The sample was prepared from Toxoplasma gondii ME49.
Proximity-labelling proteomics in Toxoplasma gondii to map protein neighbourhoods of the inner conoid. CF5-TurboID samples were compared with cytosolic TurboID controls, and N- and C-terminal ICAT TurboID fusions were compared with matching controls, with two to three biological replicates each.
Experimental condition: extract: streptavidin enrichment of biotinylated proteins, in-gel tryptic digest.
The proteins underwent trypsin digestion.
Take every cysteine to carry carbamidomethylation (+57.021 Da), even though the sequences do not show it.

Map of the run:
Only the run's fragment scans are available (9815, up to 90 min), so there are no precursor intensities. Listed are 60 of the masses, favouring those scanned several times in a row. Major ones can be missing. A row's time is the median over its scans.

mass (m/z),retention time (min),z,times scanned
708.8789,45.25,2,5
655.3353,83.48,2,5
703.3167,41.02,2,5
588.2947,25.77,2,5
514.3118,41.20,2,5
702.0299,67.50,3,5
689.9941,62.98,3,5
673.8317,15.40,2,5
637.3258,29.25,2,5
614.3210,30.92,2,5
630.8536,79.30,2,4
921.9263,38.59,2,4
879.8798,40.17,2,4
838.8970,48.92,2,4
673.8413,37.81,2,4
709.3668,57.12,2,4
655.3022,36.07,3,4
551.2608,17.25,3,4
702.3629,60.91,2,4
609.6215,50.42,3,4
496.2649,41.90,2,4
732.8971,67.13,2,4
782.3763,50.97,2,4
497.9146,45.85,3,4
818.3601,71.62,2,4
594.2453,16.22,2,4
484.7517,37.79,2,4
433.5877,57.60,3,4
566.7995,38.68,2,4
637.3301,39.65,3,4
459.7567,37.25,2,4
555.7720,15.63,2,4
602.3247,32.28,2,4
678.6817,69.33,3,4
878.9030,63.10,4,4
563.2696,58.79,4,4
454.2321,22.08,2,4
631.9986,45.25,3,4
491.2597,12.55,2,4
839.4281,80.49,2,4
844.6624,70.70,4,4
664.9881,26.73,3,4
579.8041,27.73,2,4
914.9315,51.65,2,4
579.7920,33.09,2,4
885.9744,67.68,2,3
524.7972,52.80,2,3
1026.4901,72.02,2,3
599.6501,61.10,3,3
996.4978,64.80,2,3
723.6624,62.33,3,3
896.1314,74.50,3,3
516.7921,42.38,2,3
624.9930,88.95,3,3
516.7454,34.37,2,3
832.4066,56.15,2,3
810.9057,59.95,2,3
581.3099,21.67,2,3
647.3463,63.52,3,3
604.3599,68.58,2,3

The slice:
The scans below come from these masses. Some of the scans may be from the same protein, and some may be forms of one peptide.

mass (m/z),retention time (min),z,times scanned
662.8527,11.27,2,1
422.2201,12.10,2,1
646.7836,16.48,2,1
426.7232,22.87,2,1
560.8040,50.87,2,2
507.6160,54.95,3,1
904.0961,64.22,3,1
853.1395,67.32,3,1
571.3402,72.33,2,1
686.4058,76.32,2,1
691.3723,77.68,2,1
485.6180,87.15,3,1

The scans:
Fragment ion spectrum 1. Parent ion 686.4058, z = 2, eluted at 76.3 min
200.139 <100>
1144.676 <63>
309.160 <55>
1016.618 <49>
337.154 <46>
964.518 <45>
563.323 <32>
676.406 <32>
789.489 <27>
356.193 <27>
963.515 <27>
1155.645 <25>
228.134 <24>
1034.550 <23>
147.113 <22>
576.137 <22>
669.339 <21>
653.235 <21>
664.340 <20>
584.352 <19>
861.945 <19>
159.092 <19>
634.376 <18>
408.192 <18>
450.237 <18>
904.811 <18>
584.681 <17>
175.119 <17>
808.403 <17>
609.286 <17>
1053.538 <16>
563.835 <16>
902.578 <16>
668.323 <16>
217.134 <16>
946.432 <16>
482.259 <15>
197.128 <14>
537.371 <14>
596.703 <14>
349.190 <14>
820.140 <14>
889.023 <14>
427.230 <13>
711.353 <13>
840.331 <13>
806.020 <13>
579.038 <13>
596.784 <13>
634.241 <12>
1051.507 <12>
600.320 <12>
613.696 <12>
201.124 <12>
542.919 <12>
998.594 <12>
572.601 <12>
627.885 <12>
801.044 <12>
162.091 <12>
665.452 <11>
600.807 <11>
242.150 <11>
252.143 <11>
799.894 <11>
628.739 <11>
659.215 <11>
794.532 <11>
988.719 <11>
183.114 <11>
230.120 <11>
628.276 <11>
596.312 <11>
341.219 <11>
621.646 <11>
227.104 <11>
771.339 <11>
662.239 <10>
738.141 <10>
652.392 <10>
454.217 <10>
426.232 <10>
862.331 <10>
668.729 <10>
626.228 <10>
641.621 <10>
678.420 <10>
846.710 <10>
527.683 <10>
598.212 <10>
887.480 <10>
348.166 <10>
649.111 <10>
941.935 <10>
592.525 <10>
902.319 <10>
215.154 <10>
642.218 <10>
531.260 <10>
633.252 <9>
Fragment assignments: 147.113 -> y1 | 349.190 -> y3 | 450.237 -> y4 | 563.323 -> y5 | 676.406 -> y6 | 789.489 -> y7 | 902.578 -> y8 | 1016.618 -> y9 | 1144.676 -> y10 | 228.134 -> b2 | 356.193 -> b3 | 563.835 -> y10-18^2 | 200.139 -> a2 | 341.219 -> NLL internal
Possible sequences:
  NLQNLLILTAMK - very strong
Protein: Clathrin heavy chain (TGME49_290950, S8G8J0)

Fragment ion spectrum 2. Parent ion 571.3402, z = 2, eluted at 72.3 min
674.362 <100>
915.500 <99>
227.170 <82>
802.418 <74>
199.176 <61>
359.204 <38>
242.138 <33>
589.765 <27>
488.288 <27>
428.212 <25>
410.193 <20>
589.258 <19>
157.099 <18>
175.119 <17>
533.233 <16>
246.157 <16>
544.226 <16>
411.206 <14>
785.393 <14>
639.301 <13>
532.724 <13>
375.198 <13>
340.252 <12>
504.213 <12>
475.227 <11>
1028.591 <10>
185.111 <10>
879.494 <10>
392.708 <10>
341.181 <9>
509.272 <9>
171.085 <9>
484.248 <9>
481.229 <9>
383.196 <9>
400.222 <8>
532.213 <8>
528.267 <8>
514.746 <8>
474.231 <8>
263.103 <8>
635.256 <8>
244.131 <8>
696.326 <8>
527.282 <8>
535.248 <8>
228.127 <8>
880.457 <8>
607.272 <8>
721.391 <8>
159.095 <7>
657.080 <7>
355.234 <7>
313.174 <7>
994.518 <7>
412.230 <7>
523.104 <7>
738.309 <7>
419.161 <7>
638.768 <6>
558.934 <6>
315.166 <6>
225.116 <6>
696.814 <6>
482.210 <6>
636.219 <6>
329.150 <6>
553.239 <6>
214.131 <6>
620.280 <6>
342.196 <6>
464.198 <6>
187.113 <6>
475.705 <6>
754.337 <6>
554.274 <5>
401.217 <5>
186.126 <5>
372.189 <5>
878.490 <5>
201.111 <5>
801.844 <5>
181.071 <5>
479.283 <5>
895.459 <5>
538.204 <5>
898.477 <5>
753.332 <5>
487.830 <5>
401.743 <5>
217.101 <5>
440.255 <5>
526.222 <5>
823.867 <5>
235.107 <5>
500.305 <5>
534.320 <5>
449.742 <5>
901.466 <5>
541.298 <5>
Fragment assignments: 175.119 -> y1 | 246.157 -> y2 | 375.198 -> y3 | 488.288 -> y4 | 674.362 -> y5 | 802.418 -> y6 | 915.500 -> y7 | 1028.591 -> y8 | 785.393 -> y6-17 | 392.708 -> y6-18^2 | 898.477 -> y7-17 | 449.742 -> y7-17^2 | 879.494 -> b7-17 | 355.234 -> LLQ internal
Possible sequences:
  LLLQWLEAR - very strong
Protein: Clathrin heavy chain (TGME49_290950, S8G8J0)

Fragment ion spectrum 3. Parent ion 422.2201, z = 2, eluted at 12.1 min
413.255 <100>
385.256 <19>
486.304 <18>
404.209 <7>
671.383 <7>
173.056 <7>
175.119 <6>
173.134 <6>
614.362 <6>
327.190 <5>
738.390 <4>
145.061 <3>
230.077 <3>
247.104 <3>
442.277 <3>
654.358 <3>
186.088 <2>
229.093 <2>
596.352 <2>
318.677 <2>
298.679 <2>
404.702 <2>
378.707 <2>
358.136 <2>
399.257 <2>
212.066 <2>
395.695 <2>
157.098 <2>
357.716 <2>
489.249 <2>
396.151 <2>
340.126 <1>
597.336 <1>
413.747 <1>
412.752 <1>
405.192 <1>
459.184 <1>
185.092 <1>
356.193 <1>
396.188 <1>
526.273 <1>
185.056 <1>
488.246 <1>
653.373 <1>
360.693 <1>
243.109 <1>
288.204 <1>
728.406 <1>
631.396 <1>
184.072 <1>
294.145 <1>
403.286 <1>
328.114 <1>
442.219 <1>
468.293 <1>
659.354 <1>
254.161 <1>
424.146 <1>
Fragment assignments: 175.119 -> y1 | 288.204 -> y2 | 385.256 -> y3 | 486.304 -> y4 | 614.362 -> y5 | 671.383 -> y6 | 728.406 -> y7 | 173.056 -> b2 | 230.077 -> b3 | 358.136 -> b4 | 459.184 -> b5 | 468.293 -> y4-18 | 596.352 -> y5-18 | 597.336 -> y5-17 | 298.679 -> y5-18^2 | 653.373 -> y6-18 | 654.358 -> y6-17 | 327.190 -> y6-18^2 | 356.193 -> y7-17^2 | 212.066 -> b3-18 | 340.126 -> b4-18 | 145.061 -> a2 | 243.109 -> GGQ internal
Possible sequences:
  DGGQTPLR - very strong
Protein: Clathrin heavy chain (TGME49_290950, S8G8J0)

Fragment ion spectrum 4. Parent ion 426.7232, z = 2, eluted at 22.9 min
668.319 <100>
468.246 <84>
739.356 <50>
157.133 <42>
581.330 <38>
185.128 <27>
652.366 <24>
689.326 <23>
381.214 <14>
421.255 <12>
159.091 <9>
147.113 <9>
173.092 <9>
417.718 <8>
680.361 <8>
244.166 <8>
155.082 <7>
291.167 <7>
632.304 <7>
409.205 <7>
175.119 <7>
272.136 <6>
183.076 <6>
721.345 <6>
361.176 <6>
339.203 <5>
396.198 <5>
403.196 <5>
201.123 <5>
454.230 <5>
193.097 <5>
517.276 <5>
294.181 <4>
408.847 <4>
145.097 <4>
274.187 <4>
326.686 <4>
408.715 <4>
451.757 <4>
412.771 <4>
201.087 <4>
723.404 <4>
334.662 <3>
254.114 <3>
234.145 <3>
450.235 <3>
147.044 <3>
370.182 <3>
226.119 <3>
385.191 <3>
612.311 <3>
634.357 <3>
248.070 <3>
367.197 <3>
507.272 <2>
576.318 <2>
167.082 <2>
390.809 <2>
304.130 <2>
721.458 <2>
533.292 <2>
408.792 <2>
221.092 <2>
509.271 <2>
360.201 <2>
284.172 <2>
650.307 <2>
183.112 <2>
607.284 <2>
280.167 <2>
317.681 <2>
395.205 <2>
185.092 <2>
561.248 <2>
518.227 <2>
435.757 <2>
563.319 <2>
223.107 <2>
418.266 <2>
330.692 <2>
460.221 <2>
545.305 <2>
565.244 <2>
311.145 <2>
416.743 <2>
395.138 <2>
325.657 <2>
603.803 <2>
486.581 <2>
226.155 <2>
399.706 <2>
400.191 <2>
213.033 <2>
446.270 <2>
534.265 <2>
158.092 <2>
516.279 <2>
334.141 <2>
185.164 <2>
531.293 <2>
Fragment assignments: 147.113 -> y1 | 294.181 -> y2 | 381.214 -> y3 | 468.246 -> y4 | 581.330 -> y5 | 291.167 -> y5^2 | 652.366 -> y6 | 326.686 -> y6^2 | 723.404 -> y7 | 201.087 -> b2 | 450.235 -> y4-18 | 563.319 -> y5-18 | 634.357 -> y6-18 | 317.681 -> y6-18^2 | 183.076 -> b2-18 | 254.114 -> b3-18 | 367.197 -> b4-18 | 454.230 -> b5-18 | 173.092 -> a2 | 417.718 -> p-18^2
Possible sequences:
  EAALSSFK - strong
  LASCFVR - very weak
More than one sequence is compatible with the scan.

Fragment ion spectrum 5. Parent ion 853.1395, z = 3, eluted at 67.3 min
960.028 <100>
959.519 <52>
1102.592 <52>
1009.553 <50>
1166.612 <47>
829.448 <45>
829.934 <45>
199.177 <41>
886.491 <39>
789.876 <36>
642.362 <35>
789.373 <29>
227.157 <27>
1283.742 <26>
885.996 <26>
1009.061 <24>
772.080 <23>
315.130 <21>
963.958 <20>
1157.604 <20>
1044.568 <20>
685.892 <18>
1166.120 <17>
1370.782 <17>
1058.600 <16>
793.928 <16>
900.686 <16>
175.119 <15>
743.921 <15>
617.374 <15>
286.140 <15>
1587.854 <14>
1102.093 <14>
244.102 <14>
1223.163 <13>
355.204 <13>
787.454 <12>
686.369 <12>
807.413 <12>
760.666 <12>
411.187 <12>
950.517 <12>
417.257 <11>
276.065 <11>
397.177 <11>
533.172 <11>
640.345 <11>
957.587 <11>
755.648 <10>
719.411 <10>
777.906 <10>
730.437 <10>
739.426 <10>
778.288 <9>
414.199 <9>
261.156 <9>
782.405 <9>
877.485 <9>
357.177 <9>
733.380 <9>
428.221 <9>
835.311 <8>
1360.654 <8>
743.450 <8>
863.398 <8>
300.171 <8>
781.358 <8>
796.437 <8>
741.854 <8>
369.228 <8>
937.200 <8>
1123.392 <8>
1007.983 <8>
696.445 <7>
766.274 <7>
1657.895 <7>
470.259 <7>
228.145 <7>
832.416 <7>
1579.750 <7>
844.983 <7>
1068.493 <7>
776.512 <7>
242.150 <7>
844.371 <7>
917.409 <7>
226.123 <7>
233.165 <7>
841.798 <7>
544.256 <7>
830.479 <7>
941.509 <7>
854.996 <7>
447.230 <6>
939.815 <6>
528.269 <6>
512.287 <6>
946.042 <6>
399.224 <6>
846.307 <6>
Fragment assignments: 175.119 -> y1 | 417.257 -> y3 | 617.374 -> y5 | 957.587 -> y9 | 1283.742 -> y12 | 1370.782 -> y13 | 685.892 -> y13^2 | 793.928 -> y15^2 | 1657.895 -> y16 | 829.448 -> y16^2 | 885.996 -> y17^2 | 959.519 -> y18^2 | 1009.061 -> y19^2 | 1044.568 -> y20^2 | 1102.093 -> y21^2 | 1166.120 -> y22^2 | 470.259 -> b4 | 877.485 -> y17-17^2 | 950.517 -> y18-18^2 | 1157.604 -> y22-17^2 | 286.140 -> DAV internal | 315.130 -> QDA internal | 357.177 -> LQD internal | 414.199 -> QDAV internal | 886.491 -> y17^2 iso1 | 960.028 -> y18^2 iso1 | 1166.612 -> y22^2 iso1
Possible sequences:
  ILQDAVFLATDSPQTGGILTVNKR - very strong
Protein: Clathrin heavy chain (TGME49_290950, S8G8J0)

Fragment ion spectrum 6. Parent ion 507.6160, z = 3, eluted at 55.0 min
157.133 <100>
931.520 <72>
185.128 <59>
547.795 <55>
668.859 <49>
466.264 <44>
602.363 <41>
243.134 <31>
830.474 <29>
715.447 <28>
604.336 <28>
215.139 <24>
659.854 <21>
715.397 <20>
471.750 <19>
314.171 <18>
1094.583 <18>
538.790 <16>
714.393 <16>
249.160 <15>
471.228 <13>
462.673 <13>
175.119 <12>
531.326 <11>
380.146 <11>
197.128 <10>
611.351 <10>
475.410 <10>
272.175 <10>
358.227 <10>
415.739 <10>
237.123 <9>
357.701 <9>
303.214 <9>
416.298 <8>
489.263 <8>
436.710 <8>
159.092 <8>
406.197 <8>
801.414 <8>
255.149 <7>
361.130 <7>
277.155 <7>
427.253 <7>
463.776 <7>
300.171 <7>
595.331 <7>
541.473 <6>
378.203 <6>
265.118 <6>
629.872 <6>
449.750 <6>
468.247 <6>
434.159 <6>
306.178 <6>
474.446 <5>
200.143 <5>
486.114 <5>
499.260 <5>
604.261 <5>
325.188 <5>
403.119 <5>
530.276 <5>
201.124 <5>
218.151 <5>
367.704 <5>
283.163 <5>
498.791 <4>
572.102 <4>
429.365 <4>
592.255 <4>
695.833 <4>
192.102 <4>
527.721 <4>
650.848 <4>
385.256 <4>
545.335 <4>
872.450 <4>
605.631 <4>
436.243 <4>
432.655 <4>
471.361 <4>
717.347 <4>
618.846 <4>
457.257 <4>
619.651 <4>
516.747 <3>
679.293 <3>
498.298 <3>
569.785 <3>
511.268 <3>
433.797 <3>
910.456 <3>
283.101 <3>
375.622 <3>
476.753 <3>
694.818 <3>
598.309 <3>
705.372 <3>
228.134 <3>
Fragment assignments: 175.119 -> y1 | 303.214 -> y2 | 416.298 -> y3 | 531.326 -> y4 | 602.363 -> y5 | 715.447 -> y6 | 358.227 -> y6^2 | 830.474 -> y7 | 415.739 -> y7^2 | 931.520 -> y8 | 466.264 -> y8^2 | 1094.583 -> y9 | 547.795 -> y9^2 | 604.336 -> y10^2 | 668.859 -> y11^2 | 185.128 -> b2 | 314.171 -> b3 | 427.253 -> b4 | 457.257 -> y8-18^2 | 538.790 -> y9-18^2 | 595.331 -> y10-18^2 | 659.854 -> y11-18^2 | 157.133 -> a2 | 215.139 -> LE-28 internal | 237.123 -> YT-28 internal | 243.134 -> LE internal | 249.160 -> LY-28 internal | 265.118 -> YT internal | 277.155 -> LY internal | 378.203 -> LYT internal | 380.146 -> YTD internal | 406.197 -> ELY internal
Possible sequences:
  ALELYTDIADIKR - very strong
Protein: Clathrin heavy chain (TGME49_290950, S8G8J0)

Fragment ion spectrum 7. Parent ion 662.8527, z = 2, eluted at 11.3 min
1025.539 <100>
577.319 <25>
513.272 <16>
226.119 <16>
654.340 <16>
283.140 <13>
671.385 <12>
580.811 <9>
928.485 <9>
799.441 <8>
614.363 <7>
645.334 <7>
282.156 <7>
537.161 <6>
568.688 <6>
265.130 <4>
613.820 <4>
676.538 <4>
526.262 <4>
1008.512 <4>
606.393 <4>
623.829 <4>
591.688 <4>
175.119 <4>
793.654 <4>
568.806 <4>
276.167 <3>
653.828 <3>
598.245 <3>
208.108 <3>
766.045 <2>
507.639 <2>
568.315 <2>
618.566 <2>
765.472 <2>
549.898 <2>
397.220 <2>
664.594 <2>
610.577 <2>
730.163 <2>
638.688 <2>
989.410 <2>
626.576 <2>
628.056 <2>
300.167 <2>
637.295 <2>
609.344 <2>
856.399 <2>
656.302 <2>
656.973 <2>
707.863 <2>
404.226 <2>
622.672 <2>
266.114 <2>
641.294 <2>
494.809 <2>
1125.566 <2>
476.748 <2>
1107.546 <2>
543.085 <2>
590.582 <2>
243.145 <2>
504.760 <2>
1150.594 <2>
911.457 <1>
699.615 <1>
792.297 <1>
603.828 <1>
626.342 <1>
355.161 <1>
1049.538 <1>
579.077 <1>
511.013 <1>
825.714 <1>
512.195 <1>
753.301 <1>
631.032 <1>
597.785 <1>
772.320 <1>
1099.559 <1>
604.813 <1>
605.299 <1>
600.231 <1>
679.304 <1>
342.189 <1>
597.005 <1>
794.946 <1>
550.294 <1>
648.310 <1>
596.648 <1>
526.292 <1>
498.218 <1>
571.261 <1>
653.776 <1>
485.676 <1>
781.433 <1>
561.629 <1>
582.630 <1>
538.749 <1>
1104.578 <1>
Fragment assignments: 175.119 -> y1 | 276.167 -> y2 | 404.226 -> y3 | 614.363 -> y5 | 671.385 -> y6 | 799.441 -> y7 | 928.485 -> y8 | 1025.539 -> y9 | 513.272 -> y9^2 | 577.319 -> y10^2 | 300.167 -> b3 | 397.220 -> b4 | 526.262 -> b5 | 1049.538 -> b10 | 1150.594 -> b11 | 781.433 -> y7-18 | 911.457 -> y8-17 | 1008.512 -> y9-17 | 504.760 -> y9-17^2 | 568.315 -> y10-18^2 | 568.806 -> y10-17^2 | 282.156 -> b3-18 | 283.140 -> b3-17 | 637.295 -> b6-17 | 654.340 -> p-17^2 | 243.145 -> NK internal | 355.161 -> PEQ internal
Possible sequences:
  GNKPEQGPLQTR - very strong
Protein: Clathrin heavy chain (TGME49_290950, S8G8J0)

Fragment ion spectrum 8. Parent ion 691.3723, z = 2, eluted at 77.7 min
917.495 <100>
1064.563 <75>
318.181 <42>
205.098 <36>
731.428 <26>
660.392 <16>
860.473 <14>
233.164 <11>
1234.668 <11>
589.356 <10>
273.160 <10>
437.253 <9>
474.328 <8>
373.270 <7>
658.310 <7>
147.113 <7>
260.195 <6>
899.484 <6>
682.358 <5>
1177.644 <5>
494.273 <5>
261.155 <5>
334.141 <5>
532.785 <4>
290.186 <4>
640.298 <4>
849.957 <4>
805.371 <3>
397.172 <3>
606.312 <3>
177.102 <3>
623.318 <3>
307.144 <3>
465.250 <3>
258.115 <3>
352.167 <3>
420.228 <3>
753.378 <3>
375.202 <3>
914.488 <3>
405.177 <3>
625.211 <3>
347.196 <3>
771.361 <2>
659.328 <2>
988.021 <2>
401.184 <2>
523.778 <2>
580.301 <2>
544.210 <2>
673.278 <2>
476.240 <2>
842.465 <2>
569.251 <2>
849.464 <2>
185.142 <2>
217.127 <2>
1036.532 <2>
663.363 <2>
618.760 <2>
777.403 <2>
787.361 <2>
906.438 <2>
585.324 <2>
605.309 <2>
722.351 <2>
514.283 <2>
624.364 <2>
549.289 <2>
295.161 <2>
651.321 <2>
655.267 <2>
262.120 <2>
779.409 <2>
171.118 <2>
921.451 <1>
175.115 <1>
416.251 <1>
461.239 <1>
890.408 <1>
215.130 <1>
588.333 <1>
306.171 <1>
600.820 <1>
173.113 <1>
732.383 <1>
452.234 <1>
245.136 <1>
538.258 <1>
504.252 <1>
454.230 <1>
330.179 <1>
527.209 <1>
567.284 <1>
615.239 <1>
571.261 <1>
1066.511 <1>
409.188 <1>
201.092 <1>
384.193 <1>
Fragment assignments: 147.113 -> y1 | 260.195 -> y2 | 474.328 -> y4 | 589.356 -> y5 | 660.392 -> y6 | 731.428 -> y7 | 860.473 -> y8 | 917.495 -> y9 | 1064.563 -> y10 | 532.785 -> y10^2 | 1177.644 -> y11 | 1234.668 -> y12 | 205.098 -> b2 | 318.181 -> b3 | 465.250 -> b4 | 722.351 -> b7 | 842.465 -> y8-18 | 899.484 -> y9-18 | 523.778 -> y10-18^2 | 890.408 -> b9-18 | 177.102 -> a2 | 290.186 -> a3 | 437.253 -> a4 | 334.141 -> FGE internal | 375.202 -> GLFG internal | 405.177 -> FGEA internal
Possible sequences:
  FGLFGEAADTLLK - very strong
Protein: Clathrin heavy chain (TGME49_290950, S8G8J0)

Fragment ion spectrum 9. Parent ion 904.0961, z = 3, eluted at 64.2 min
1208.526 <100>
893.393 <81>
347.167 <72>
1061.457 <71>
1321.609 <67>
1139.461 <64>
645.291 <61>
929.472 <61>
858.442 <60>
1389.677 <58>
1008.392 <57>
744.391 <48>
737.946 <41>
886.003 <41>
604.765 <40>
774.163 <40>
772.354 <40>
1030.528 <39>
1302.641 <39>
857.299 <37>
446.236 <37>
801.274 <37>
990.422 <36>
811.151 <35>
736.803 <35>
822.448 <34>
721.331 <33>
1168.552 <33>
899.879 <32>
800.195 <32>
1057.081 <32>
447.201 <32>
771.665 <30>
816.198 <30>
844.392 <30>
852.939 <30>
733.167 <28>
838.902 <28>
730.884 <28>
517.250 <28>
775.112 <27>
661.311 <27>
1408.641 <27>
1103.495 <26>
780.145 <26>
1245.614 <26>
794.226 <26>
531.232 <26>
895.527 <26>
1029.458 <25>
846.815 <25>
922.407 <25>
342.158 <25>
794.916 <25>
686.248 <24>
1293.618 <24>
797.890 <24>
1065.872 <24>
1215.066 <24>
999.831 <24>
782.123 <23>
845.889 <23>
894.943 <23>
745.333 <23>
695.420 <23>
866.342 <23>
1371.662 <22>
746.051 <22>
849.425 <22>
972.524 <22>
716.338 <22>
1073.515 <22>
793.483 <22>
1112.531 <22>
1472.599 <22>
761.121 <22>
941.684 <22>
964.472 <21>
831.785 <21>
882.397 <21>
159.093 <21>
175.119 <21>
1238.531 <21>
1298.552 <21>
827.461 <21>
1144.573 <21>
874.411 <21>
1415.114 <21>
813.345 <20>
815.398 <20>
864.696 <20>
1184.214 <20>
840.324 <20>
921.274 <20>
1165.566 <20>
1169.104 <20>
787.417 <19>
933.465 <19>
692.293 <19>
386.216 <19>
Fragment assignments: 175.119 -> y1 | 347.167 -> y3 | 446.236 -> y4 | 858.442 -> y8 | 929.472 -> y9 | 1030.528 -> y10 | 1144.573 -> y11 | 1245.614 -> y12 | 1302.641 -> y13 | 1389.677 -> y14 | 990.422 -> b8 | 1061.457 -> b9 | 531.232 -> b9^2 | 1208.526 -> b10 | 604.765 -> b10^2 | 1321.609 -> b11 | 661.311 -> b11^2 | 1408.641 -> b12 | 1371.662 -> y14-18 | 882.397 -> b16-18^2 | 1293.618 -> a11
Possible sequences:
  TDRLEEMDAFLSGTNTANVQAVGDR - very strong
Protein: Clathrin heavy chain (TGME49_290950, S8G8J0)

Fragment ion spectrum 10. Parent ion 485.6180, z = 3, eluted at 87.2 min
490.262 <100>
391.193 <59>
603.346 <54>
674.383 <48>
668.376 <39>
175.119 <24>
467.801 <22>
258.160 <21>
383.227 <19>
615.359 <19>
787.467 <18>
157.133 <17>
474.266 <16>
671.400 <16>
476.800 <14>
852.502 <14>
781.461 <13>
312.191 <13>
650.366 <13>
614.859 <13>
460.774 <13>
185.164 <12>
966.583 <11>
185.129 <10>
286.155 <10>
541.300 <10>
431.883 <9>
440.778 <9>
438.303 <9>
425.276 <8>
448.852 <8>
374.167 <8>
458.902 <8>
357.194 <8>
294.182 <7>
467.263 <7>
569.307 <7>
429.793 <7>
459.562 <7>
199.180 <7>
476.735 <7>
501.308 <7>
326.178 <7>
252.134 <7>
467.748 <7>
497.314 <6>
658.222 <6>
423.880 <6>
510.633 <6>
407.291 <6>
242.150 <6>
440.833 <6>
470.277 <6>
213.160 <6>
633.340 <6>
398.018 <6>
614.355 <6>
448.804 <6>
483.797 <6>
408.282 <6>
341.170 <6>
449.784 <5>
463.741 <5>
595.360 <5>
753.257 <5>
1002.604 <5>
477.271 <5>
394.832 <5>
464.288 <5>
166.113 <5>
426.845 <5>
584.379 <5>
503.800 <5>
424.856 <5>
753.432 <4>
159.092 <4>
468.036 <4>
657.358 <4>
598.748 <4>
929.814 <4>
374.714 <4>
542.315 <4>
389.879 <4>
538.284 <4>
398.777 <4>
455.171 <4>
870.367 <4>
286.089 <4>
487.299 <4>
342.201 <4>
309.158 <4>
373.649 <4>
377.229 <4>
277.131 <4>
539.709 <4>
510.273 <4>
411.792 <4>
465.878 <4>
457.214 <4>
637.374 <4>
Fragment assignments: 175.119 -> y1 | 391.193 -> y3 | 490.262 -> y4 | 603.346 -> y5 | 674.383 -> y6 | 787.467 -> y7 | 501.308 -> y9^2 | 286.155 -> b2 | 357.194 -> b3 | 668.376 -> b6 | 781.461 -> b7 | 852.502 -> b8 | 374.167 -> y3-17 | 657.358 -> y6-17 | 650.366 -> b6-18 | 258.160 -> a2 | 157.133 -> LA-28 internal | 185.129 -> LA internal | 185.164 -> LV-28 internal | 213.160 -> LV internal | 294.182 -> PTL-18 internal | 312.191 -> PTL internal | 383.227 -> APTL internal | 425.276 -> PTLL internal | 159.092 -> imm. W
Possible sequences:
  WVAPTLLALVTDR - very strong
Protein: Clathrin heavy chain (TGME49_290950, S8G8J0)

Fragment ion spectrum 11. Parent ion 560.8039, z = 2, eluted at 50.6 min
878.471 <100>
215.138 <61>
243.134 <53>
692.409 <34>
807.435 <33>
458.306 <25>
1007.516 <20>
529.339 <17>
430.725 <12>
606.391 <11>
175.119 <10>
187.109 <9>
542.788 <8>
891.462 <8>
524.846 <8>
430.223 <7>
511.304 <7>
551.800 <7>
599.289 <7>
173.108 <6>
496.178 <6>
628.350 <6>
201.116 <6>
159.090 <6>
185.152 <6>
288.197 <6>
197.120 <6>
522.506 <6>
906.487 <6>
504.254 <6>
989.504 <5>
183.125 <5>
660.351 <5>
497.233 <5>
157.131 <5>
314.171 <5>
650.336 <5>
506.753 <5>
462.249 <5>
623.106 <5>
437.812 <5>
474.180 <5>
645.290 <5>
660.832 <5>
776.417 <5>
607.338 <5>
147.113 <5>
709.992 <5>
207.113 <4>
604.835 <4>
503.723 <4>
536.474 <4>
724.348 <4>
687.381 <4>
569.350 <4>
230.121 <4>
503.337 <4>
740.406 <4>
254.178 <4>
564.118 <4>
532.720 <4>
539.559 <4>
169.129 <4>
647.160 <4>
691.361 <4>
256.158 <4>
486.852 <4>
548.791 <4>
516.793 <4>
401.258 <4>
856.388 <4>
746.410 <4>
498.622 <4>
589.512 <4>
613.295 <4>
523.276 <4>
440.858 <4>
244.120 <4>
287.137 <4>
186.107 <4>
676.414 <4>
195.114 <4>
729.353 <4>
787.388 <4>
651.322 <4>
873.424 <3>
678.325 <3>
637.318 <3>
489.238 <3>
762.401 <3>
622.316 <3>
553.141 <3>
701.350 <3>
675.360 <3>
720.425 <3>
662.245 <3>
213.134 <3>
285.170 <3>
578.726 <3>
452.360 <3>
Fragment assignments: 175.119 -> y1 | 458.306 -> y4 | 529.339 -> y5 | 692.409 -> y6 | 807.435 -> y7 | 878.471 -> y8 | 1007.516 -> y9 | 243.134 -> b2 | 314.171 -> b3 | 989.504 -> y9-18 | 645.290 -> b6-18 | 215.138 -> a2 | 551.800 -> p-18^2
Possible sequences:
  LEADYAGLLR - very strong
Protein: Clathrin heavy chain (TGME49_290950, S8G8J0)

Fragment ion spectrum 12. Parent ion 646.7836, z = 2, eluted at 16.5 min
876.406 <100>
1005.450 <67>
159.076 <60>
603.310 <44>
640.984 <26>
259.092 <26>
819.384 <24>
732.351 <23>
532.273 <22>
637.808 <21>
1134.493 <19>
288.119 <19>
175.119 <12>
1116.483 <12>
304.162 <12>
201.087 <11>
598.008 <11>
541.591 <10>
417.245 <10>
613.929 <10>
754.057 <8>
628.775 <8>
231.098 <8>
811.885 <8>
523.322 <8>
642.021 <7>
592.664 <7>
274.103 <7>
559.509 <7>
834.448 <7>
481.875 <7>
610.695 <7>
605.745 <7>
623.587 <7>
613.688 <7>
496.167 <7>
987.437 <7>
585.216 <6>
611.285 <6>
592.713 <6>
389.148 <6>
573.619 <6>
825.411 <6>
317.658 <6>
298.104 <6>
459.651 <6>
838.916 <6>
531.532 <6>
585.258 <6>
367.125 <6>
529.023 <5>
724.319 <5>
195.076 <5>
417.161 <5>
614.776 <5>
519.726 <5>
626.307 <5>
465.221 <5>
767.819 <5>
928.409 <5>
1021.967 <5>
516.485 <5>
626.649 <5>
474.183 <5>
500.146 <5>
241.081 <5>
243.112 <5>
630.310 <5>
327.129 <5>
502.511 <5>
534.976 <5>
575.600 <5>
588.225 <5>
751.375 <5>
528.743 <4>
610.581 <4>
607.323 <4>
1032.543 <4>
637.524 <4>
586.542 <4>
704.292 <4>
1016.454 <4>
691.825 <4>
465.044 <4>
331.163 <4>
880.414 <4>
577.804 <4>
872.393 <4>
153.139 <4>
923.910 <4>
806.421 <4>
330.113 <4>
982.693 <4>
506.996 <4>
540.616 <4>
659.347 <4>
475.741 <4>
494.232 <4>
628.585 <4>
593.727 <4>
Fragment assignments: 175.119 -> y1 | 304.162 -> y2 | 417.245 -> y3 | 532.273 -> y4 | 603.310 -> y5 | 732.351 -> y6 | 819.384 -> y7 | 876.406 -> y8 | 1005.450 -> y9 | 1134.493 -> y10 | 159.076 -> b2 | 288.119 -> b3 | 417.161 -> b4 | 474.183 -> b5 | 987.437 -> y9-18 | 1116.483 -> y10-18 | 201.087 -> AE internal | 231.098 -> EE-28 internal | 241.081 -> EE-18 internal | 259.092 -> EE internal | 274.103 -> EGS internal
Possible sequences:
  SAEEGSEADLER - very strong
Protein: Clathrin heavy chain (TGME49_290950, S8G8J0)

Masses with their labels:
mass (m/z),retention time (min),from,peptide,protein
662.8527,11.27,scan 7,GNKPEQGPLQTR,Clathrin heavy chain (S8G8J0)
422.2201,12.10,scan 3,DGGQTPLR,Clathrin heavy chain (S8G8J0)
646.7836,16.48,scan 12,SAEEGSEADLER,Clathrin heavy chain (S8G8J0)
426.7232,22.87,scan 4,EAALSSFK,-
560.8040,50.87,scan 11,LEADYAGLLR,Clathrin heavy chain (S8G8J0)
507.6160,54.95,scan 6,ALELYTDIADIKR,Clathrin heavy chain (S8G8J0)
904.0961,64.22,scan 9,TDRLEEMDAFLSGTNTANVQAVGDR,Clathrin heavy chain (S8G8J0)
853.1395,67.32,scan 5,ILQDAVFLATDSPQTGGILTVNKR,Clathrin heavy chain (S8G8J0)
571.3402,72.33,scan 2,LLLQWLEAR,Clathrin heavy chain (S8G8J0)
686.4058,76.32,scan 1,NLQNLLILTAMK,Clathrin heavy chain (S8G8J0)
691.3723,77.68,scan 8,FGLFGEAADTLLK,Clathrin heavy chain (S8G8J0)
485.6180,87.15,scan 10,WVAPTLLALVTDR,Clathrin heavy chain (S8G8J0)

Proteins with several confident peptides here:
- Scans 1, 2, 3, 5, 6, 7, 8, 9, 10, 11 and 12: 11 peptides of Clathrin heavy chain (TGME49_290950, S8G8J0). These scans cover residues 130-142, 264-271, 324-347, 540-549, 602-613, 656-668, 887-895, 1055-1066, 1107-1131 and 1219-1243 of its 1731 residues.